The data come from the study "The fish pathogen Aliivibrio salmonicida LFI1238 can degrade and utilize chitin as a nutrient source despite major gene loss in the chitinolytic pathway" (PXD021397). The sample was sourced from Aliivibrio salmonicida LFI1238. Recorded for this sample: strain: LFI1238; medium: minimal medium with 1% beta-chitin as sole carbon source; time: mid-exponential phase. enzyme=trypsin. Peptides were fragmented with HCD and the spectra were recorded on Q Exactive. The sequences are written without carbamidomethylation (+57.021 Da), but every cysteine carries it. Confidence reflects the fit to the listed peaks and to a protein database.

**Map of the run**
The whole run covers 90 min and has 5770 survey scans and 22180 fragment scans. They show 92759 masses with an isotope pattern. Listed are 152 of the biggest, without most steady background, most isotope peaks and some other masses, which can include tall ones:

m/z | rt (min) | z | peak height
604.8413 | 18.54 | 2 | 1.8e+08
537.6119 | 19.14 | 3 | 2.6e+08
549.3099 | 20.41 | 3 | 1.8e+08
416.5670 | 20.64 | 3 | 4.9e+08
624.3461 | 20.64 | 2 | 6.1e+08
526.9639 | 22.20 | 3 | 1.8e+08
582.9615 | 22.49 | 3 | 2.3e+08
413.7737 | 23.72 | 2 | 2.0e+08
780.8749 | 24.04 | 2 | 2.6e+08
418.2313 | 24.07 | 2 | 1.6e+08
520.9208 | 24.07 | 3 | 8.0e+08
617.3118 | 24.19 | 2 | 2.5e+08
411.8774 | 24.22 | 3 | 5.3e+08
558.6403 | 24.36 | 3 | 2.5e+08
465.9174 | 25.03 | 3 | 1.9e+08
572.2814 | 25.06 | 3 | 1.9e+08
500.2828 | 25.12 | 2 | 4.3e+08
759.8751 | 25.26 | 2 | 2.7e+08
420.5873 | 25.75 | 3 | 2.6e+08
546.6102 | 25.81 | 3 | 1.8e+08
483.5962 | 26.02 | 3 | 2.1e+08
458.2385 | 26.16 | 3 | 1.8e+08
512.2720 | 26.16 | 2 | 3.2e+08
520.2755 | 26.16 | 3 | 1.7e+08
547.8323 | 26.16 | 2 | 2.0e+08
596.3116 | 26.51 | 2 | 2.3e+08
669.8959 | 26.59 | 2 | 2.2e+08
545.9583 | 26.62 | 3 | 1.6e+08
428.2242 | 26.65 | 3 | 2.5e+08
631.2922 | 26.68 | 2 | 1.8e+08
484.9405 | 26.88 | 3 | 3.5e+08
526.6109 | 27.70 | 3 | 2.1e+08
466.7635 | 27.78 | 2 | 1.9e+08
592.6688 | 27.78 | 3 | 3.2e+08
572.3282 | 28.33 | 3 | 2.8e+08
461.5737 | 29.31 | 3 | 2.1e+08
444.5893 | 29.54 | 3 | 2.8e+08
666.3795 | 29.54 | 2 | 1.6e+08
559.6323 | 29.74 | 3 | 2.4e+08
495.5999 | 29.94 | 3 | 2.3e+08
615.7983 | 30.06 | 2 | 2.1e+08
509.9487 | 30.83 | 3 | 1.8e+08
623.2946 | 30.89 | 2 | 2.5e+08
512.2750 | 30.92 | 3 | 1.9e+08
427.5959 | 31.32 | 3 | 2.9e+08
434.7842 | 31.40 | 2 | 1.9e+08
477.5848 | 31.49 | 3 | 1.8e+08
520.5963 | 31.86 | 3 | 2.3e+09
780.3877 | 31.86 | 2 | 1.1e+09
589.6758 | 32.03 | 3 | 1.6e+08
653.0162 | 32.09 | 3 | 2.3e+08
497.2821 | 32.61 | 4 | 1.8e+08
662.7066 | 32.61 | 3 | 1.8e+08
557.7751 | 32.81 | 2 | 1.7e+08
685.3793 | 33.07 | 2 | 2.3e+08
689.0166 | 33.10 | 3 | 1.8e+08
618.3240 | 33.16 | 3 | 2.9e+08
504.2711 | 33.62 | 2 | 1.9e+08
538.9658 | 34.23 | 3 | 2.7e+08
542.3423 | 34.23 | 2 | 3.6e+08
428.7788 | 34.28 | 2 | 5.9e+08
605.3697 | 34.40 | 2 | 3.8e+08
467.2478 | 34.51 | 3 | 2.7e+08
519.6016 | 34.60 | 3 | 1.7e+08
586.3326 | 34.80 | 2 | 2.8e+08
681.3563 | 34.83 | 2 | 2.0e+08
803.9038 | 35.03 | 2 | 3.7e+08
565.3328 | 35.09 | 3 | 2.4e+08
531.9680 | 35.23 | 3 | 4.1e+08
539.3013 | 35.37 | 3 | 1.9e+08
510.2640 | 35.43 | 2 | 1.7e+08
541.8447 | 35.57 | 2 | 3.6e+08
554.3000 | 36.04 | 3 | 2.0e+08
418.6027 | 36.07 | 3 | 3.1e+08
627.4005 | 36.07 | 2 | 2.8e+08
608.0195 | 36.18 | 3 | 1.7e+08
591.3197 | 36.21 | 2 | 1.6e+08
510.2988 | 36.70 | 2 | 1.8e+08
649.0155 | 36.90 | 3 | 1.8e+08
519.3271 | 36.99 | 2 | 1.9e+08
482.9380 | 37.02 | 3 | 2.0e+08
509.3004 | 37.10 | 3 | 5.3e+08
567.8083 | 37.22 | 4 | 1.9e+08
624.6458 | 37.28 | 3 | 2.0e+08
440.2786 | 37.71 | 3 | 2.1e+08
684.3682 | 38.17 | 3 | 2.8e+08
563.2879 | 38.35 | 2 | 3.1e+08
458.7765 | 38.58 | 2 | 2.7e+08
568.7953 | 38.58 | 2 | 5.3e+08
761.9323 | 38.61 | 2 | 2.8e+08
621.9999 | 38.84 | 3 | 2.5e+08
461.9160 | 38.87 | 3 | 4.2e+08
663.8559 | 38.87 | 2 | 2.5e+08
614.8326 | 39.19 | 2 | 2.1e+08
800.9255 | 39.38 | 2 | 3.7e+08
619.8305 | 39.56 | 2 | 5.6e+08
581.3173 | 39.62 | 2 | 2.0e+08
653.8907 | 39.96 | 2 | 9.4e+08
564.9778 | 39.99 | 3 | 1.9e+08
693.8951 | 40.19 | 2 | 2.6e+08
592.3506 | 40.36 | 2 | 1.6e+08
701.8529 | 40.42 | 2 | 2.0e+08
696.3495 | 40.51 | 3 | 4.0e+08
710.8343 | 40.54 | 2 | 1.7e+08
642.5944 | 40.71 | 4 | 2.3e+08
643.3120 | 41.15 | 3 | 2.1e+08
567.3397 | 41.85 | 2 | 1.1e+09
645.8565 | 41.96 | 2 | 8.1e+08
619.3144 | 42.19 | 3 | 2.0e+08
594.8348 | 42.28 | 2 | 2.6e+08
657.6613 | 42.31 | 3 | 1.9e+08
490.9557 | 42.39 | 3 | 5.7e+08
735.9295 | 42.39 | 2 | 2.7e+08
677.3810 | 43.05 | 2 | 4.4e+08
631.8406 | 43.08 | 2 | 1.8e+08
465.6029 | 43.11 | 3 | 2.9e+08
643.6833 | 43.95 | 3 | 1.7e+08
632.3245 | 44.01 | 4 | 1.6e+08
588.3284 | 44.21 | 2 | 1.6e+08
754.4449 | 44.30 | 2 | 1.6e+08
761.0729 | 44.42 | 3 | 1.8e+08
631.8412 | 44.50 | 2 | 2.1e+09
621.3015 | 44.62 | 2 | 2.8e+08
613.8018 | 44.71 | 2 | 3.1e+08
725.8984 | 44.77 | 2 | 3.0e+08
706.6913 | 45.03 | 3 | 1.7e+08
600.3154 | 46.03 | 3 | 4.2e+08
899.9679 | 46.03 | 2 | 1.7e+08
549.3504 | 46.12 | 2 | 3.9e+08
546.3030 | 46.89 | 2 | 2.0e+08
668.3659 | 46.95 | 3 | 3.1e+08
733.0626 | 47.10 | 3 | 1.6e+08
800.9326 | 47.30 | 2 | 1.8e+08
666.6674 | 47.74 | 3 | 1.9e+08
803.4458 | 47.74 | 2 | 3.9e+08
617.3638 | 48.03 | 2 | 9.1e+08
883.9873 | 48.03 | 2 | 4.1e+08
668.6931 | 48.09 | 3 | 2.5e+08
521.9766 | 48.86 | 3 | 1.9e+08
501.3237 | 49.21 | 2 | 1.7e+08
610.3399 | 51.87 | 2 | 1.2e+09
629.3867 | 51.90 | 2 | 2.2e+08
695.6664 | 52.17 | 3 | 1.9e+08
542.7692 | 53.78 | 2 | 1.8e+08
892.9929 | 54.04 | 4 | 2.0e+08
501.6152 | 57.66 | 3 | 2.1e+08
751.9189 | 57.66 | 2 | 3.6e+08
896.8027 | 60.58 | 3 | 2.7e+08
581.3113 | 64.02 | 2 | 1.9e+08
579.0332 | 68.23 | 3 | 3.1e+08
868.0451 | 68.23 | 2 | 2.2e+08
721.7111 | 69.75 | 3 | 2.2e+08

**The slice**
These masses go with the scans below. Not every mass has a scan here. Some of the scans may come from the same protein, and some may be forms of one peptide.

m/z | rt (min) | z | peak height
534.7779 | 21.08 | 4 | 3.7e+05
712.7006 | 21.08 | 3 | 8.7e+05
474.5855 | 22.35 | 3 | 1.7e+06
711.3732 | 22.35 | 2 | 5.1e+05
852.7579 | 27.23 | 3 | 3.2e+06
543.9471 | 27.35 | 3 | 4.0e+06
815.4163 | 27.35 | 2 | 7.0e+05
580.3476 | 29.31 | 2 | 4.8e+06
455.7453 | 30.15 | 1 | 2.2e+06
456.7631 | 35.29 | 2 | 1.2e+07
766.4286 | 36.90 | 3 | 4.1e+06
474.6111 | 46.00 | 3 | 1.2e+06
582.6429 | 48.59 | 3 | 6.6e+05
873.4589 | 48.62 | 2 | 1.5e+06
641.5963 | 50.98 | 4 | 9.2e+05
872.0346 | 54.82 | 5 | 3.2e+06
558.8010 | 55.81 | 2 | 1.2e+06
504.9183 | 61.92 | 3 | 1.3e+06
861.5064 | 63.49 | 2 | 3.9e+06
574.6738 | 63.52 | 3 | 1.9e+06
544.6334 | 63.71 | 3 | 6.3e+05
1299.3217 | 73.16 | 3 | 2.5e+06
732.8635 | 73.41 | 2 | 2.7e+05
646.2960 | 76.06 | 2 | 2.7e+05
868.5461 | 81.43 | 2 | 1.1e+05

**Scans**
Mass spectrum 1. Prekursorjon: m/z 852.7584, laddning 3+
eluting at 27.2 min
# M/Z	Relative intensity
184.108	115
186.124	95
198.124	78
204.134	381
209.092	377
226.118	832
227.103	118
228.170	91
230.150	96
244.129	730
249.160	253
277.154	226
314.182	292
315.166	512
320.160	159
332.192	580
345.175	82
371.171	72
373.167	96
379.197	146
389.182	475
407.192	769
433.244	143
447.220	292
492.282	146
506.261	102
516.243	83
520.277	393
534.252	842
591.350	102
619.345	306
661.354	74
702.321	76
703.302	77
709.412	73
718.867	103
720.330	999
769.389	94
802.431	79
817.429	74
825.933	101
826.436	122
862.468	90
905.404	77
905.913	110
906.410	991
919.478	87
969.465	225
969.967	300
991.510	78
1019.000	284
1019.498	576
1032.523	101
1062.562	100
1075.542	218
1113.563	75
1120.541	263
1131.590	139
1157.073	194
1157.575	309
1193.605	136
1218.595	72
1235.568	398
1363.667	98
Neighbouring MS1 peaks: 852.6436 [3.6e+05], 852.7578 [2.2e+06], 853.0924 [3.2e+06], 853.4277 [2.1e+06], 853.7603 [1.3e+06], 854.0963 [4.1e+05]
First choice: no confident match

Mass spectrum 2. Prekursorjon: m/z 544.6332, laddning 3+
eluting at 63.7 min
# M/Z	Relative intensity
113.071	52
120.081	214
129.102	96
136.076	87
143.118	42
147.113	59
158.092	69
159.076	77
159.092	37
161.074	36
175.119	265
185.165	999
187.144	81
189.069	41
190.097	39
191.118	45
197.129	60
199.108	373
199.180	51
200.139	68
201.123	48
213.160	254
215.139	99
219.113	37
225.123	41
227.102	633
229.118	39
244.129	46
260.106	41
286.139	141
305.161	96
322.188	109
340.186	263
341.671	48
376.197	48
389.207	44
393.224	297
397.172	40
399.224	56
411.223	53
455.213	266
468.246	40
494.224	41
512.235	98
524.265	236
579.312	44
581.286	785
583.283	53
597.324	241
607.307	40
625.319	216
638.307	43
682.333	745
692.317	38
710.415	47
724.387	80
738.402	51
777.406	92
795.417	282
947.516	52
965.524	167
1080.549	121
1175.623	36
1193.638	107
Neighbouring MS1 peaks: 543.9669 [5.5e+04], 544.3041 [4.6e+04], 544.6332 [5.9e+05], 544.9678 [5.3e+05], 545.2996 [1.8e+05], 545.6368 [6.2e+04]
First choice: no confident match

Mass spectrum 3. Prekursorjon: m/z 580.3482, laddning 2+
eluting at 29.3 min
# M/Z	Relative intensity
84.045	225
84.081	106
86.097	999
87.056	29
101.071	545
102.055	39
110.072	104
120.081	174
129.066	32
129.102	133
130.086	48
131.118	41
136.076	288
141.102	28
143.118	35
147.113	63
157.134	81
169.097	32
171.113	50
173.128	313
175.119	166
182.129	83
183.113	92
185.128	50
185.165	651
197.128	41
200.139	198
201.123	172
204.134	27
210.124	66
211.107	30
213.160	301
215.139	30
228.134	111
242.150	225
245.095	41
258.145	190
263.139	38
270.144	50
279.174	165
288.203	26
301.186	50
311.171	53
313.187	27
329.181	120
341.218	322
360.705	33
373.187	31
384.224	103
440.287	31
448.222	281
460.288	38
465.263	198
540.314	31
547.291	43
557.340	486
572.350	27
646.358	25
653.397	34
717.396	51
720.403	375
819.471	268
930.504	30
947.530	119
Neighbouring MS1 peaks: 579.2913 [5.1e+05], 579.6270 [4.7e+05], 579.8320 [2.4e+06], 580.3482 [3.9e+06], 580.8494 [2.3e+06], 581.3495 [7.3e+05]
First choice: VLQVYPATIR (0.99)
Fragment assignments: 175.119 is y1 | 288.203 is y2 | 460.288 is y4 | 557.340 is y5 | 279.174 is y5++ | 720.403 is y6 | 360.705 is y6++ | 819.471 is y7 | 947.530 is y8 | 213.160 is b2 | 341.218 is b3 | 440.287 is b4 | 540.314 is y5-NH3 | 930.504 is y8-NH3 | 465.263 is y8-H2O++ | 185.165 is a2 | 141.102 is int. PA-CO | 169.097 is int. PA | 197.128 is int. TI-H2O | 200.139 is int. QV-CO | 215.139 is int. TI | 228.134 is int. QV | 242.150 is int. LQ | 263.139 is int. VY | 270.144 is int. PAT | 84.045 is immonium Q-NH3 | 86.097 is immonium L/I | 101.071 is immonium Q | 136.076 is immonium Y
Probable second peptide in the scan: SLGAIAVVPM(ox)GK [z=2] - 147.113 is y1 | 201.123 is b2 | 204.134 is y2 | 258.145 is b3 | 329.181 is b4 | 448.222 is y4 | 547.291 is y5 | 646.358 is y6 | 717.396 is y7

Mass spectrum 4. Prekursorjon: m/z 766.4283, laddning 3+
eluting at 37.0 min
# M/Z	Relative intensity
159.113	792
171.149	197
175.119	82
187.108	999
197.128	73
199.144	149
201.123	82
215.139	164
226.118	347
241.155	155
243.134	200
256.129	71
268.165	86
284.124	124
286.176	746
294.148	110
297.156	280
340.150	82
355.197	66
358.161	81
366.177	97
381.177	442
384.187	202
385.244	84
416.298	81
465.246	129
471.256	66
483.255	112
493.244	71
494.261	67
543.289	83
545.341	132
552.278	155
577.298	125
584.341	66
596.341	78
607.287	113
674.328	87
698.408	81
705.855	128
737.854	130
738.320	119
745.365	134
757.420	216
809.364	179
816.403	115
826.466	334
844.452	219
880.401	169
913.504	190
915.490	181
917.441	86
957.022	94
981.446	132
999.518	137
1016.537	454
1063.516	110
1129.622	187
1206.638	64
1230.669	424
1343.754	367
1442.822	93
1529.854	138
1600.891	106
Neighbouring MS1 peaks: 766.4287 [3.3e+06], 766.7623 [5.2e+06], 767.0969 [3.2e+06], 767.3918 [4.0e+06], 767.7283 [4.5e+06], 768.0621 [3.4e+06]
First choice: SVVVSPQASVITITASPDELRK (0.99)
Fragment assignments: 416.298 is y3 | 545.341 is y4 | 757.420 is y6 | 844.452 is y7 | 915.490 is y8 | 1016.537 is y9 | 1129.622 is y10 | 1230.669 is y11 | 1343.754 is y12 | 1442.822 is y13 | 1529.854 is y14 | 1600.891 is y15 | 913.504 is y17++ | 957.022 is y18++ | 187.108 is b2 | 286.176 is b3 | 385.244 is b4 | 999.518 is y9-NH3 | 268.165 is b3-H2O | 159.113 is a2 | 171.149 is int. VV-CO | 197.128 is int. IT-H2O | 199.144 is int. VV | 215.139 is int. IT | 226.118 is int. PQ | 243.134 is int. EL | 256.129 is int. ASP | 297.156 is int. PQA | 340.150 is int. DEL-H2O | 358.161 is int. DEL | 384.187 is int. SPQA | 483.255 is int. PQASV | 596.341 is int. PQASVI

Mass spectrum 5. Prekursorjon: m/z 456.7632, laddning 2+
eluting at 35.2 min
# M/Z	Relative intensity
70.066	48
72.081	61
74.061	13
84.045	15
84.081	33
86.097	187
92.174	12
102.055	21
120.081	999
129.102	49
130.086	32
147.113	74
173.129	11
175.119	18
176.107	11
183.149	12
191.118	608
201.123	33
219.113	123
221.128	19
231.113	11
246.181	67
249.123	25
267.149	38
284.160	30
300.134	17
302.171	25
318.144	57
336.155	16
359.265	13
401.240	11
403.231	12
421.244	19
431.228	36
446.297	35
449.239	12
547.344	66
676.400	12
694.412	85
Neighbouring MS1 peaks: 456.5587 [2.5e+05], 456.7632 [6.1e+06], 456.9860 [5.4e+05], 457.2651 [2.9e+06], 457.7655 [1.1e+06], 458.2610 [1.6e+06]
First choice: AFFTSLVK (0.99)
Fragment assignments: 147.113 is y1 | 246.181 is y2 | 359.265 is y3 | 446.297 is y4 | 547.344 is y5 | 694.412 is y6 | 421.244 is y7++ | 219.113 is b2 | 129.102 is y1-H2O | 130.086 is y1-NH3 | 676.400 is y6-H2O | 191.118 is a2 | 173.129 is int. SL-CO | 201.123 is int. SL | 221.128 is int. FT-CO | 231.113 is int. FT-H2O | 249.123 is int. FT | 284.160 is int. TSL-H2O | 302.171 is int. TSL | 318.144 is int. FTS-H2O | 336.155 is int. FTS | 401.240 is int. TSLV | 449.239 is int. FTSL | 72.081 is immonium V | 74.061 is immonium T | 84.081 is immonium K-NH3 | 86.097 is immonium L/I | 120.081 is immonium F

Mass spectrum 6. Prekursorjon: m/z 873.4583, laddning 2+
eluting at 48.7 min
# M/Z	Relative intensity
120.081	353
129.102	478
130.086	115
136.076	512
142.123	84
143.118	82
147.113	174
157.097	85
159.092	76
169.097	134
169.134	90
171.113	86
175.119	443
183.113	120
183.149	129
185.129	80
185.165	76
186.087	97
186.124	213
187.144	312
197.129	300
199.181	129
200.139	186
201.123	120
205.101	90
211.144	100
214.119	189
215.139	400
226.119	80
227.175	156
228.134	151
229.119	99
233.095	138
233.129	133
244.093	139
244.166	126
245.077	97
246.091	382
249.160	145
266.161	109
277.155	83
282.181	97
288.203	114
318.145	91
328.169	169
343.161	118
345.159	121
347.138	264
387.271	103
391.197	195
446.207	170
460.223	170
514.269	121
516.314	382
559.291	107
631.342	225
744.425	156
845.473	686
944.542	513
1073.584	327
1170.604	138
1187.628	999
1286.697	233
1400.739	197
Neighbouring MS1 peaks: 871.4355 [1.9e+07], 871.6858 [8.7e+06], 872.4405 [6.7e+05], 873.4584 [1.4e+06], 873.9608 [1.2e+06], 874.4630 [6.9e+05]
First choice: ITMNVNEVTLDEVLR (0.99)
Fragment assignments: 175.119 is y1 | 288.203 is y2 | 387.271 is y3 | 516.314 is y4 | 631.342 is y5 | 744.425 is y6 | 845.473 is y7 | 944.542 is y8 | 1073.584 is y9 | 1187.628 is y10 | 1286.697 is y11 | 1400.739 is y12 | 215.139 is b2 | 460.223 is b4 | 559.291 is b5 | 1170.604 is y10-NH3 | 197.129 is b2-H2O | 328.169 is b3-H2O | 187.144 is a2 | 183.113 is int. VT-H2O | 186.124 is int. NV-CO | 201.123 is int. VT | 205.101 is int. TM-CO | 214.119 is int. NV | 229.119 is int. EV | 233.095 is int. TM | 244.093 is int. NE | 245.077 is int. DE | 246.091 is int. MN | 343.161 is int. VNE | 345.159 is int. MNV | 347.138 is int. TMN | 446.207 is int. TMNV

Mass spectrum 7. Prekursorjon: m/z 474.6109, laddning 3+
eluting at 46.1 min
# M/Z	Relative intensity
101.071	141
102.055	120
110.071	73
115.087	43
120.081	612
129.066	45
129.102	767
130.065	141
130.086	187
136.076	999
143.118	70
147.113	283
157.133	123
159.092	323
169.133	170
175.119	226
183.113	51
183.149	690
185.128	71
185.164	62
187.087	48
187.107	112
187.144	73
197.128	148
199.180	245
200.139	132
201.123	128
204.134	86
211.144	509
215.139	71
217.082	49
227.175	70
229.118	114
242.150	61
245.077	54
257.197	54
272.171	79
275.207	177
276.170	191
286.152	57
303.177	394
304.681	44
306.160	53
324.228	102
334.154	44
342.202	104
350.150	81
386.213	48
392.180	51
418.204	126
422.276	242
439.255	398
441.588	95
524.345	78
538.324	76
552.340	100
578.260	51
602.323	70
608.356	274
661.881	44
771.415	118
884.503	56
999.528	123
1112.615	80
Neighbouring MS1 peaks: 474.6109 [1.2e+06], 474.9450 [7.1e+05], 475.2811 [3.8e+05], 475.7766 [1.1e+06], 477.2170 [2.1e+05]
First choice: VPLIDIYWFKK (0.99)
Fragment assignments: 147.113 is y1 | 275.207 is y2 | 422.276 is y3 | 608.356 is y4 | 304.681 is y4++ | 771.415 is y5 | 386.213 is y5++ | 884.503 is y6 | 999.528 is y7 | 1112.615 is y8 | 661.881 is y10++ | 441.588 is y10+++ | 197.128 is b2 | 538.324 is b5 | 129.102 is y1-H2O | 130.086 is y1-NH3 | 257.197 is y2-H2O | 169.133 is a2 | 324.228 is int. PLI | 342.202 is int. LID | 392.180 is int. DIY | 439.255 is int. PLID | 552.340 is int. PLIDI | 578.260 is int. DIYW | 120.081 is immonium F | 136.076 is immonium Y | 159.092 is immonium W

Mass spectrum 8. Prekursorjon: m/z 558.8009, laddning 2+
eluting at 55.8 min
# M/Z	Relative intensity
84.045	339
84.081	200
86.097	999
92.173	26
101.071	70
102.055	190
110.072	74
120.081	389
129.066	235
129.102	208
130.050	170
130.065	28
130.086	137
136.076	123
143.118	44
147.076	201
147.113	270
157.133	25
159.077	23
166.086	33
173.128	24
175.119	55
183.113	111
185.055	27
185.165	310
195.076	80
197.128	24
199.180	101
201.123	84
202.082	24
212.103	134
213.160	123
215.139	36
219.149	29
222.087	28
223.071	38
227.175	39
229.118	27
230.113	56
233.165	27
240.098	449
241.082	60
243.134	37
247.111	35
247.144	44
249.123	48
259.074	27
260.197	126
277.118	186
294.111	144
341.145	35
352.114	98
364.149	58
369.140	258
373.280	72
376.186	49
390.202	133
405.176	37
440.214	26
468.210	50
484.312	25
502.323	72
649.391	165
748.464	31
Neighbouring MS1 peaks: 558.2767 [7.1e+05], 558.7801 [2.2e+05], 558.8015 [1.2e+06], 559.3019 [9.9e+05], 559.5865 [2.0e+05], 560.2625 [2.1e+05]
First choice: (pyro)-QQEVFELIK (0.99)
Fragment assignments: 147.113 is y1 | 260.197 is y2 | 373.280 is y3 | 502.323 is y4 | 649.391 is y5 | 748.464 is y6 | 240.098 is b2 | 369.140 is b3 | 468.210 is b4 | 129.102 is y1-H2O | 130.086 is y1-NH3 | 484.312 is y4-H2O | 222.087 is b2-H2O | 223.071 is b2-NH3 | 352.114 is b3-NH3 | 84.045 is a1 | 212.103 is a2 | 341.145 is a3 | 440.214 is a4 | 199.180 is int. LI-CO | 201.123 is int. EV-CO | 215.139 is int. EL-CO | 219.149 is int. VF-CO | 227.175 is int. LI | 229.118 is int. EV | 243.134 is int. EL | 247.144 is int. VF | 249.123 is int. FE-CO | 277.118 is int. FE | 376.186 is int. EVF | 390.202 is int. FEL | 84.081 is immonium K-NH3 | 86.097 is immonium L/I | 101.071 is immonium Q | 102.055 is immonium E | 120.081 is immonium F

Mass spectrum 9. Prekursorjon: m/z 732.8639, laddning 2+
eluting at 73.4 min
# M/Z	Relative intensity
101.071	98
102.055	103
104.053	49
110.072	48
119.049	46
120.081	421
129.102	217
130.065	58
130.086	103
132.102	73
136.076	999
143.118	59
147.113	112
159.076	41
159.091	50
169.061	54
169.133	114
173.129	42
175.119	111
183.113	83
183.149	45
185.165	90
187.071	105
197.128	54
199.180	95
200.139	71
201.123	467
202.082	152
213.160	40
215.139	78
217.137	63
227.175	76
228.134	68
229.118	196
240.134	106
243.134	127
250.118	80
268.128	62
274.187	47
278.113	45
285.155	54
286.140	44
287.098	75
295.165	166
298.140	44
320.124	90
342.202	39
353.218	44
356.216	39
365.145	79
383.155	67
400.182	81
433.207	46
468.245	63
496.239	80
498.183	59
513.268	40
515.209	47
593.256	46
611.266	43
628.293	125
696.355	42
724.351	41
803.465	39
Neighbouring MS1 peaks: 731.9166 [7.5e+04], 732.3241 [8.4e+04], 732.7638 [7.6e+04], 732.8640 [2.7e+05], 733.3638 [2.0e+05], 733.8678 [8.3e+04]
First choice: DLDGNLIEVSNYL (0.99)
Fragment assignments: 132.102 is y1 | 295.165 is y2 | 496.239 is y4 | 724.351 is y6 | 229.118 is b2 | 515.209 is b5 | 628.293 is b6 | 383.155 is b4-H2O | 498.183 is b5-NH3 | 611.266 is b6-NH3 | 201.123 is a2 | 285.155 is int. GNL | 286.140 is int. LDG | 287.098 is int. DGN | 342.202 is int. IEV | 356.216 is int. LIE | 365.145 is int. SNY | 400.182 is int. LDGN | 102.055 is immonium E | 136.076 is immonium Y

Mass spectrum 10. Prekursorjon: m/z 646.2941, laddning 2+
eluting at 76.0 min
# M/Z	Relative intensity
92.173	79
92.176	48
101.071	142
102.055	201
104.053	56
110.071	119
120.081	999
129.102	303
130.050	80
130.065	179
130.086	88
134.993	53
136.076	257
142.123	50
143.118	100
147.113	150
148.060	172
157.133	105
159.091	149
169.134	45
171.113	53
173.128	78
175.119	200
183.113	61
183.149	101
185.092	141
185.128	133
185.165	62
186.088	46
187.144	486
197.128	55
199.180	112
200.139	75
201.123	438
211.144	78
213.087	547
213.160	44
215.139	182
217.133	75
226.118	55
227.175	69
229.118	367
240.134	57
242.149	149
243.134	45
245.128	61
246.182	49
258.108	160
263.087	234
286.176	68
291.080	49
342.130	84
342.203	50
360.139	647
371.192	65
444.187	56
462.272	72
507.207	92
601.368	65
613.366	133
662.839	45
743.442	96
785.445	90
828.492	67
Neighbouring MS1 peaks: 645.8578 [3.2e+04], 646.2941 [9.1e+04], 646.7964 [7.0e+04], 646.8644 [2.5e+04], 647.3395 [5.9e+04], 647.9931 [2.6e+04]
First choice: DLLQEWFPDE (0.99)
Fragment assignments: 148.060 is y1 | 263.087 is y2 | 360.139 is y3 | 507.207 is y4 | 229.118 is b2 | 342.203 is b3 | 130.050 is y1-H2O | 342.130 is y3-H2O | 201.123 is a2 | 371.192 is int. LQE | 444.187 is int. QEW | 101.071 is immonium Q | 102.055 is immonium E | 120.081 is immonium F | 159.091 is immonium W

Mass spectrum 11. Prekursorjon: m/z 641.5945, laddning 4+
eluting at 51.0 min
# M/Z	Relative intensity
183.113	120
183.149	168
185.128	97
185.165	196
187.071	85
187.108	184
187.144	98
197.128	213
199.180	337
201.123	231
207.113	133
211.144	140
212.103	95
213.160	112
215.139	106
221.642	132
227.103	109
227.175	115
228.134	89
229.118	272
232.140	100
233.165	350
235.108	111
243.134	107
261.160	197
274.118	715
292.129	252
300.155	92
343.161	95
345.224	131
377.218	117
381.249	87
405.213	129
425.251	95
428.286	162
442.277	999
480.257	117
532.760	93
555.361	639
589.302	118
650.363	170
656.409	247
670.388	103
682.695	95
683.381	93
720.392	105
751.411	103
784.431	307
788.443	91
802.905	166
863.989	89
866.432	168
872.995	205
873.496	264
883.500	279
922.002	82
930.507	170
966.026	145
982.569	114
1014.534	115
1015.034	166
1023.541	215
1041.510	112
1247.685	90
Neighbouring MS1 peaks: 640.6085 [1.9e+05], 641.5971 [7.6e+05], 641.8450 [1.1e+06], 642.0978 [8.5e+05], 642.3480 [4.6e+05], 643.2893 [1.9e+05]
First choice: unassigned

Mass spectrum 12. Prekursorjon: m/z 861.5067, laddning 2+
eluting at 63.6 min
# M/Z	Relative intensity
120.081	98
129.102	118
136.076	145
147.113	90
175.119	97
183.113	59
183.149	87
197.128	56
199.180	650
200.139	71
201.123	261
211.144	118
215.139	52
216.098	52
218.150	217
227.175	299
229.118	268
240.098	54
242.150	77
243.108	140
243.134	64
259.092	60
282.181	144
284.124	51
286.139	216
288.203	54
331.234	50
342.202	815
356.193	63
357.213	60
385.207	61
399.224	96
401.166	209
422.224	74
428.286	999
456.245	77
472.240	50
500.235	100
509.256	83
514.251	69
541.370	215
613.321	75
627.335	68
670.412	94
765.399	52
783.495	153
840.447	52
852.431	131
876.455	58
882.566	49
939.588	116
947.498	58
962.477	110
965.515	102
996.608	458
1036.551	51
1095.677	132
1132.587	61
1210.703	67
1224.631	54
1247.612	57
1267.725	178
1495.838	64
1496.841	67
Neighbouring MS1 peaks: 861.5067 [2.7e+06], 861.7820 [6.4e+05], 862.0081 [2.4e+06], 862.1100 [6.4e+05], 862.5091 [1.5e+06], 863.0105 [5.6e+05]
First choice: IIDLGDVGGVLELPLAK (0.99)
Fragment assignments: 147.113 is y1 | 218.150 is y2 | 331.234 is y3 | 428.286 is y4 | 541.370 is y5 | 670.412 is y6 | 783.495 is y7 | 882.566 is y8 | 939.588 is y9 | 996.608 is y10 | 1095.677 is y11 | 1210.703 is y12 | 1267.725 is y13 | 1495.838 is y15 | 227.175 is b2 | 342.202 is b3 | 627.335 is b6 | 840.447 is b9 | 129.102 is y1-H2O | 200.139 is y2-H2O | 201.123 is y2-NH3 | 199.180 is a2 | 183.149 is int. LP-CO | 211.144 is int. LP | 215.139 is int. LE-CO | 229.118 is int. ID | 243.134 is int. LE | 282.181 is int. PLA | 286.139 is int. DLG | 385.207 is int. LGDV | 399.224 is int. IDLG | 401.166 is int. DLGD | 1496.841 is y15 iso1

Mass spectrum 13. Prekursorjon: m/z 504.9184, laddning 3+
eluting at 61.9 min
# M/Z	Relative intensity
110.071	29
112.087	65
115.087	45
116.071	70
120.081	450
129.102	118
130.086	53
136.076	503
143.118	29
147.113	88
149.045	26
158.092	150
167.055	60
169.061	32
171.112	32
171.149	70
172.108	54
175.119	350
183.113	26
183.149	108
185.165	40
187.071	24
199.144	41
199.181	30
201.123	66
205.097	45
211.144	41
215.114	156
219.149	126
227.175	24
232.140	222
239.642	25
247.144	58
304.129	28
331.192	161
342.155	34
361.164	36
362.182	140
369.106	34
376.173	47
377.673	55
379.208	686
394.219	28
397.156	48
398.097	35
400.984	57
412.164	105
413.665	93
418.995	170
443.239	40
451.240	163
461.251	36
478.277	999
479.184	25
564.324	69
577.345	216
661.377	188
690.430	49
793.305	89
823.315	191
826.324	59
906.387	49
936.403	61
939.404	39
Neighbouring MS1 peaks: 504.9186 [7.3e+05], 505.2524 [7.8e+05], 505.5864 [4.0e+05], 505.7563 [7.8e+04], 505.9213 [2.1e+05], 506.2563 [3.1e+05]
First choice: unknown

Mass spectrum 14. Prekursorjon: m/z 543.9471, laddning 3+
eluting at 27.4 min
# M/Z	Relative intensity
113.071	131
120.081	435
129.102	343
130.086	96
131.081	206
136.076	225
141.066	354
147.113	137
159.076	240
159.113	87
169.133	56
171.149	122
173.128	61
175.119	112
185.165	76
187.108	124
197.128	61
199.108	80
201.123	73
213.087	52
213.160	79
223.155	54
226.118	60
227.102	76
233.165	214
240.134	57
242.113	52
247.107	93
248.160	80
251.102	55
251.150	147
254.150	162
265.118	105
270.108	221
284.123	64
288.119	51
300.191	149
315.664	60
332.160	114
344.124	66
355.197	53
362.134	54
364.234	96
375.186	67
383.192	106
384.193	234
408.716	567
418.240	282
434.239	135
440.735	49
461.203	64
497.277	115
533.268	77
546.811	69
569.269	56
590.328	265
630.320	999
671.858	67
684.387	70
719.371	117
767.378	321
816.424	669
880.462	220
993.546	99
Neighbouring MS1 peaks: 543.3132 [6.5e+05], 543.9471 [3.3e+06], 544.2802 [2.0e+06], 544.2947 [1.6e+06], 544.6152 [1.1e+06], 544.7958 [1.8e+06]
First choice: GTEYSVILHPDVSGR (0.99)
Fragment assignments: 175.119 is y1 | 418.240 is y4 | 533.268 is y5 | 630.320 is y6 | 315.664 is y6++ | 767.378 is y7 | 384.193 is y7++ | 880.462 is y8 | 440.735 is y8++ | 993.546 is y9 | 497.277 is y9++ | 546.811 is y10++ | 590.328 is y11++ | 671.858 is y12++ | 159.076 is b2 | 288.119 is b3 | 375.186 is y7-H2O++ | 141.066 is b2-H2O | 270.108 is b3-H2O | 131.081 is a2 | 159.113 is int. SV-CO | 185.165 is int. VI-CO | 187.108 is int. SV | 213.087 is int. PD | 213.160 is int. VI | 223.155 is int. LH-CO | 251.102 is int. YS | 251.150 is int. LH | 300.191 is int. SVI | 364.234 is int. ILH | 136.076 is immonium Y

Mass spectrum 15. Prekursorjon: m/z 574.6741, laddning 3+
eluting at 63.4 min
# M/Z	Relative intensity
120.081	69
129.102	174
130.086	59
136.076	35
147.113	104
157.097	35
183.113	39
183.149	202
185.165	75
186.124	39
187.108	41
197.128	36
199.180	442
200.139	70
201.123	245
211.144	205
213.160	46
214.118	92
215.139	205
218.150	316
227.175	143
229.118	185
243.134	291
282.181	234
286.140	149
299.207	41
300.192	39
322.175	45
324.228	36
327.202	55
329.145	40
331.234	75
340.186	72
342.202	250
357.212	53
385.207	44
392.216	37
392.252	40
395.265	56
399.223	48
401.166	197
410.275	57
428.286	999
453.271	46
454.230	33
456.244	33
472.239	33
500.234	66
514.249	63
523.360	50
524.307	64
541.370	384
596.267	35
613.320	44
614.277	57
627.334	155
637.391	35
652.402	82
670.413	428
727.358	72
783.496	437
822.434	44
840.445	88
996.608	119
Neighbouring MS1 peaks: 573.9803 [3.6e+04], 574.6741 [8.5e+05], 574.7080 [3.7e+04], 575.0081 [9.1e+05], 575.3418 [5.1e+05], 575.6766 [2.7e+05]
The same neutral mass as scan 12, at another charge and at about the same time. Shared peaks include scan 12's y1, y2, y3, y4, y5, y6, y7 and y10.
First choice: IIDLGDVGGVLELPLAK (0.99)
Fragment assignments: 147.113 is y1 | 218.150 is y2 | 331.234 is y3 | 428.286 is y4 | 541.370 is y5 | 670.413 is y6 | 783.496 is y7 | 392.252 is y7++ | 996.608 is y10 | 227.175 is b2 | 342.202 is b3 | 627.334 is b6 | 840.445 is b9 | 129.102 is y1-H2O | 130.086 is y1-NH3 | 200.139 is y2-H2O | 201.123 is y2-NH3 | 410.275 is y4-H2O | 652.402 is y6-H2O | 822.434 is b9-H2O | 199.180 is a2 | 157.097 is int. VG | 183.149 is int. LP-CO | 185.165 is int. VL-CO | 211.144 is int. LP | 213.160 is int. VL | 214.118 is int. VGG | 215.139 is int. LE-CO | 229.118 is int. ID | 243.134 is int. LE | 282.181 is int. PLA | 286.140 is int. DLG | 322.175 is int. ELP-H2O | 324.228 is int. LPL | 327.202 is int. GGVL | 329.145 is int. GDVG | 340.186 is int. ELP | 385.207 is int. LGDV | 395.265 is int. LPLA | 399.223 is int. IDLG | 401.166 is int. DLGD | 453.271 is int. LELP

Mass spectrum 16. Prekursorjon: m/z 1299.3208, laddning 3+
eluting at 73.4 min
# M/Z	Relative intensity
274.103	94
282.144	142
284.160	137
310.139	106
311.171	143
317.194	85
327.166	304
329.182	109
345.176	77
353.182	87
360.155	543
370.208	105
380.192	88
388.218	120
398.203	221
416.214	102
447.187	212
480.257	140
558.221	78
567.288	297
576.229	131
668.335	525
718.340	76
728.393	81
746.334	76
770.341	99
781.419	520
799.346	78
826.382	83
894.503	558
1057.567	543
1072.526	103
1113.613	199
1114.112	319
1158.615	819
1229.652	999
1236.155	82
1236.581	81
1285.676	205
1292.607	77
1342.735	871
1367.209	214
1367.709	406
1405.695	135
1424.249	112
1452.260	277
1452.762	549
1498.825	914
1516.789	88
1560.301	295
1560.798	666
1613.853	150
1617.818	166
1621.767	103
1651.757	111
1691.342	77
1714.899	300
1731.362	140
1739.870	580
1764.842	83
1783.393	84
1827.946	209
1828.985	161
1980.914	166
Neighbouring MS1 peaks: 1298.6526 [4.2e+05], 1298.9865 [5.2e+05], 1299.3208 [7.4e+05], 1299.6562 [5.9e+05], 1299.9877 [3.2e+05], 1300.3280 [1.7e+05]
First choice: unknown

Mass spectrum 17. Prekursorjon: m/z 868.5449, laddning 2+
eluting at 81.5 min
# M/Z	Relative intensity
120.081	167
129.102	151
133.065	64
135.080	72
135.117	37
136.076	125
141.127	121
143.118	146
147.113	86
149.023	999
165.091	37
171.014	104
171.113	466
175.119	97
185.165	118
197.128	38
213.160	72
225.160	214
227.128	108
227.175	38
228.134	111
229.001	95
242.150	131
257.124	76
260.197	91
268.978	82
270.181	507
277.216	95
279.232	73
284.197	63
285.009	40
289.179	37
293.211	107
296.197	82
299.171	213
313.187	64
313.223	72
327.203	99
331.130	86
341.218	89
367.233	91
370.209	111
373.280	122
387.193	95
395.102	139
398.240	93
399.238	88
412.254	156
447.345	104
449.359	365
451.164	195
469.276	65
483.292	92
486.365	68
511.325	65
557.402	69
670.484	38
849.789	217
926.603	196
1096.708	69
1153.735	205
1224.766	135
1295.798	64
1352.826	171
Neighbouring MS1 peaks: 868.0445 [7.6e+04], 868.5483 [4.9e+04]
First choice: unknown
Seems to contain ions of: VAVIGAAGGIGQALALLLK [z=2] - 147.113 is y1 | 171.113 is b2 | 260.197 is y2 | 270.181 is b3 | 373.280 is y3 | 486.365 is y4 | 511.325 is b6 | 557.402 is y5 | 670.484 is y6 | 926.603 is y9 | 1096.708 is y11 | 1153.735 is y12 | 1224.766 is y13 | 1295.798 is y14 | 1352.826 is y15

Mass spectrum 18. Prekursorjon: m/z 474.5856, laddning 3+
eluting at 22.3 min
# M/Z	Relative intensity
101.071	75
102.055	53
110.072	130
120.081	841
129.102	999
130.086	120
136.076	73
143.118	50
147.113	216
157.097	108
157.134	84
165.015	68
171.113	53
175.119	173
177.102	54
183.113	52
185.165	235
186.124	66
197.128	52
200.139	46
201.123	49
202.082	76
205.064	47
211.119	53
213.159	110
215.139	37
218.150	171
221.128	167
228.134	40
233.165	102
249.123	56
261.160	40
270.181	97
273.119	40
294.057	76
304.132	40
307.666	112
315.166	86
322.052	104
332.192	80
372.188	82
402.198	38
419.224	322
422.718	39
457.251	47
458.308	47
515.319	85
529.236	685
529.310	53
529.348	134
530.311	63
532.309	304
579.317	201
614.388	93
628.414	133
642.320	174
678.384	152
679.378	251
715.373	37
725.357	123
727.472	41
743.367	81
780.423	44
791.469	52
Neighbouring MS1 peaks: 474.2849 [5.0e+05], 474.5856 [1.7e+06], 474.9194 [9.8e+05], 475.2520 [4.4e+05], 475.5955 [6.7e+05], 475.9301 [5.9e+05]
First choice: AREGDITFLSNAK (0.99)
Fragment assignments: 147.113 is y1 | 218.150 is y2 | 332.192 is y3 | 419.224 is y4 | 532.309 is y5 | 679.378 is y6 | 780.423 is y7 | 529.236 is b5 | 642.320 is b6 | 743.367 is b7 | 372.188 is b7++ | 129.102 is y1-H2O | 130.086 is y1-NH3 | 200.139 is y2-H2O | 201.123 is y2-NH3 | 315.166 is y3-NH3 | 402.198 is y4-NH3 | 211.119 is b2-NH3 | 725.357 is b7-H2O | 715.373 is a7 | 197.128 is int. IT-H2O | 202.082 is int. SN | 215.139 is int. IT | 221.128 is int. TF-CO | 233.165 is int. FL-CO | 249.123 is int. TF | 261.160 is int. FL | 273.119 is int. SNA | 102.055 is immonium E | 120.081 is immonium F
Probable second peptide in the scan: GVIVAM(ox)TLK [z=2] - 157.097 is b2 | 270.181 is b3 | 579.317 is y5 | 678.384 is y6 | 791.469 is y7

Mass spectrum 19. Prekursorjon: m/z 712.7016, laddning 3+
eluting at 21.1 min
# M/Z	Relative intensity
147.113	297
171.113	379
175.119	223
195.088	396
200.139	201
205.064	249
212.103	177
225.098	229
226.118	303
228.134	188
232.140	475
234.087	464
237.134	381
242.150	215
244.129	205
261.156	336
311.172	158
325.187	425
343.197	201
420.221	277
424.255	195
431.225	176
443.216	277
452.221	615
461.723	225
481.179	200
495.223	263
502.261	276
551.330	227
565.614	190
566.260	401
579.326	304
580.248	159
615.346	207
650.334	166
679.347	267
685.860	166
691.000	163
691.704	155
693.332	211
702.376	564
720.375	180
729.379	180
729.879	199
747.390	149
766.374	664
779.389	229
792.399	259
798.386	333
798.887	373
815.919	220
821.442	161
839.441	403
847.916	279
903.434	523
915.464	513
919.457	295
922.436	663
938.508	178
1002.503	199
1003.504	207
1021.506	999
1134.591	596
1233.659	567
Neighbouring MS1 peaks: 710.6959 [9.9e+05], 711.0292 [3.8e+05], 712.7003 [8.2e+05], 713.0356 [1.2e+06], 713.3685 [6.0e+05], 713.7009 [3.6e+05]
First choice: LGATVHGNGDVIVHSIASM(ox)NK (0.99)
Fragment assignments: 147.113 is y1 | 261.156 is y2 | 495.223 is y4 | 566.260 is y5 | 679.347 is y6 | 766.374 is y7 | 903.434 is y8 | 452.221 is y8++ | 1002.503 is y9 | 779.389 is y15++ | 847.916 is y16++ | 171.113 is b2 | 242.150 is b3 | 343.197 is b4 | 579.326 is b6 | 922.436 is b10 | 461.723 is b10++ | 1021.506 is b11 | 1134.591 is b12 | 1233.659 is b13 | 685.860 is b14++ | 729.379 is b15++ | 821.442 is b17++ | 244.129 is y2-NH3 | 431.225 is y4-CH4SO | 502.261 is y5-CH4SO | 615.346 is y6-CH4SO | 702.376 is y7-CH4SO | 839.441 is y8-CH4SO | 420.221 is y8-CH4SO++ | 443.216 is y8-H2O++ | 938.508 is y9-CH4SO | 747.390 is y15-CH4SO++ | 815.919 is y16-CH4SO++ | 325.187 is b4-H2O | 424.255 is b5-H2O | 1003.504 is b11-H2O | 720.375 is b15-H2O++ | 551.330 is a6 | 195.088 is int. HG | 225.098 is int. HS | 237.134 is int. VH | 729.879 is b15++ iso1

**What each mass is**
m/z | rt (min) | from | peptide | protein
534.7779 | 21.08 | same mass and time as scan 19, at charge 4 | LGATVHGNGDVIVHSIASM(ox)NK | lpxD
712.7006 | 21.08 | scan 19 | LGATVHGNGDVIVHSIASM(ox)NK | lpxD
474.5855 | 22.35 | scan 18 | AREGDITFLSNAK | lpxD
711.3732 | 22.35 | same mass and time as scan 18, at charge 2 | AREGDITFLSNAK | lpxD
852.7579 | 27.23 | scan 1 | unlabelled | -
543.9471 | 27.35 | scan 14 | GTEYSVILHPDVSGR | mshD
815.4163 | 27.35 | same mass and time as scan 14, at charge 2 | GTEYSVILHPDVSGR | mshD
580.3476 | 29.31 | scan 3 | VLQVYPATIR | mshD
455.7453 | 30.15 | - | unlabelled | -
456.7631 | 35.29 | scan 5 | AFFTSLVK | mshD
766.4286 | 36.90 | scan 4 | SVVVSPQASVITITASPDELRK | mshD
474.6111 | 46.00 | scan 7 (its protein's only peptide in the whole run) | VPLIDIYWFKK | FAD-dependent oxidoreductase (B6EKQ6) (rests on one peptide)
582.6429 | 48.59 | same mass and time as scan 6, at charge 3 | ITMNVNEVTLDEVLR | mshD
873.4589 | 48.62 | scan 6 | ITMNVNEVTLDEVLR | mshD
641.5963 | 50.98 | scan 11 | unlabelled | -
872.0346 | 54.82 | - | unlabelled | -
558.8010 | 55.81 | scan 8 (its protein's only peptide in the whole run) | (pyro)-QQEVFELIK | lexA (rests on one peptide)
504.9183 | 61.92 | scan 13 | unlabelled | -
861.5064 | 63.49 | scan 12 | IIDLGDVGGVLELPLAK | mshD
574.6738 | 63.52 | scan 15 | IIDLGDVGGVLELPLAK | mshD
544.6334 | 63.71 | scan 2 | unlabelled | -
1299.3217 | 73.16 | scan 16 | unlabelled | -
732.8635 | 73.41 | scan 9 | DLDGNLIEVSNYL | VOC domain-containing protein (B6ELB0)
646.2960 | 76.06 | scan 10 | DLLQEWFPDE | mshD
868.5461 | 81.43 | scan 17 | unlabelled | -

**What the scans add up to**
- Scans 3, 4, 5, 6, 10, 12, 14 and 15: 7 peptides of Type IV pilus, mannose-sensitive hemagglutinin D (MSHD) (mshD, B6EM73). These scans cover residues 84-121, 137-146, 233-254, 438-454 and 537-546 of its 546 residues.
- Scans 18 and 19: 2 peptides of UDP-3-O-acylglucosamine N-acyltransferase (lpxD, B6EK47). These scans cover residues 13-46 of its 339 residues.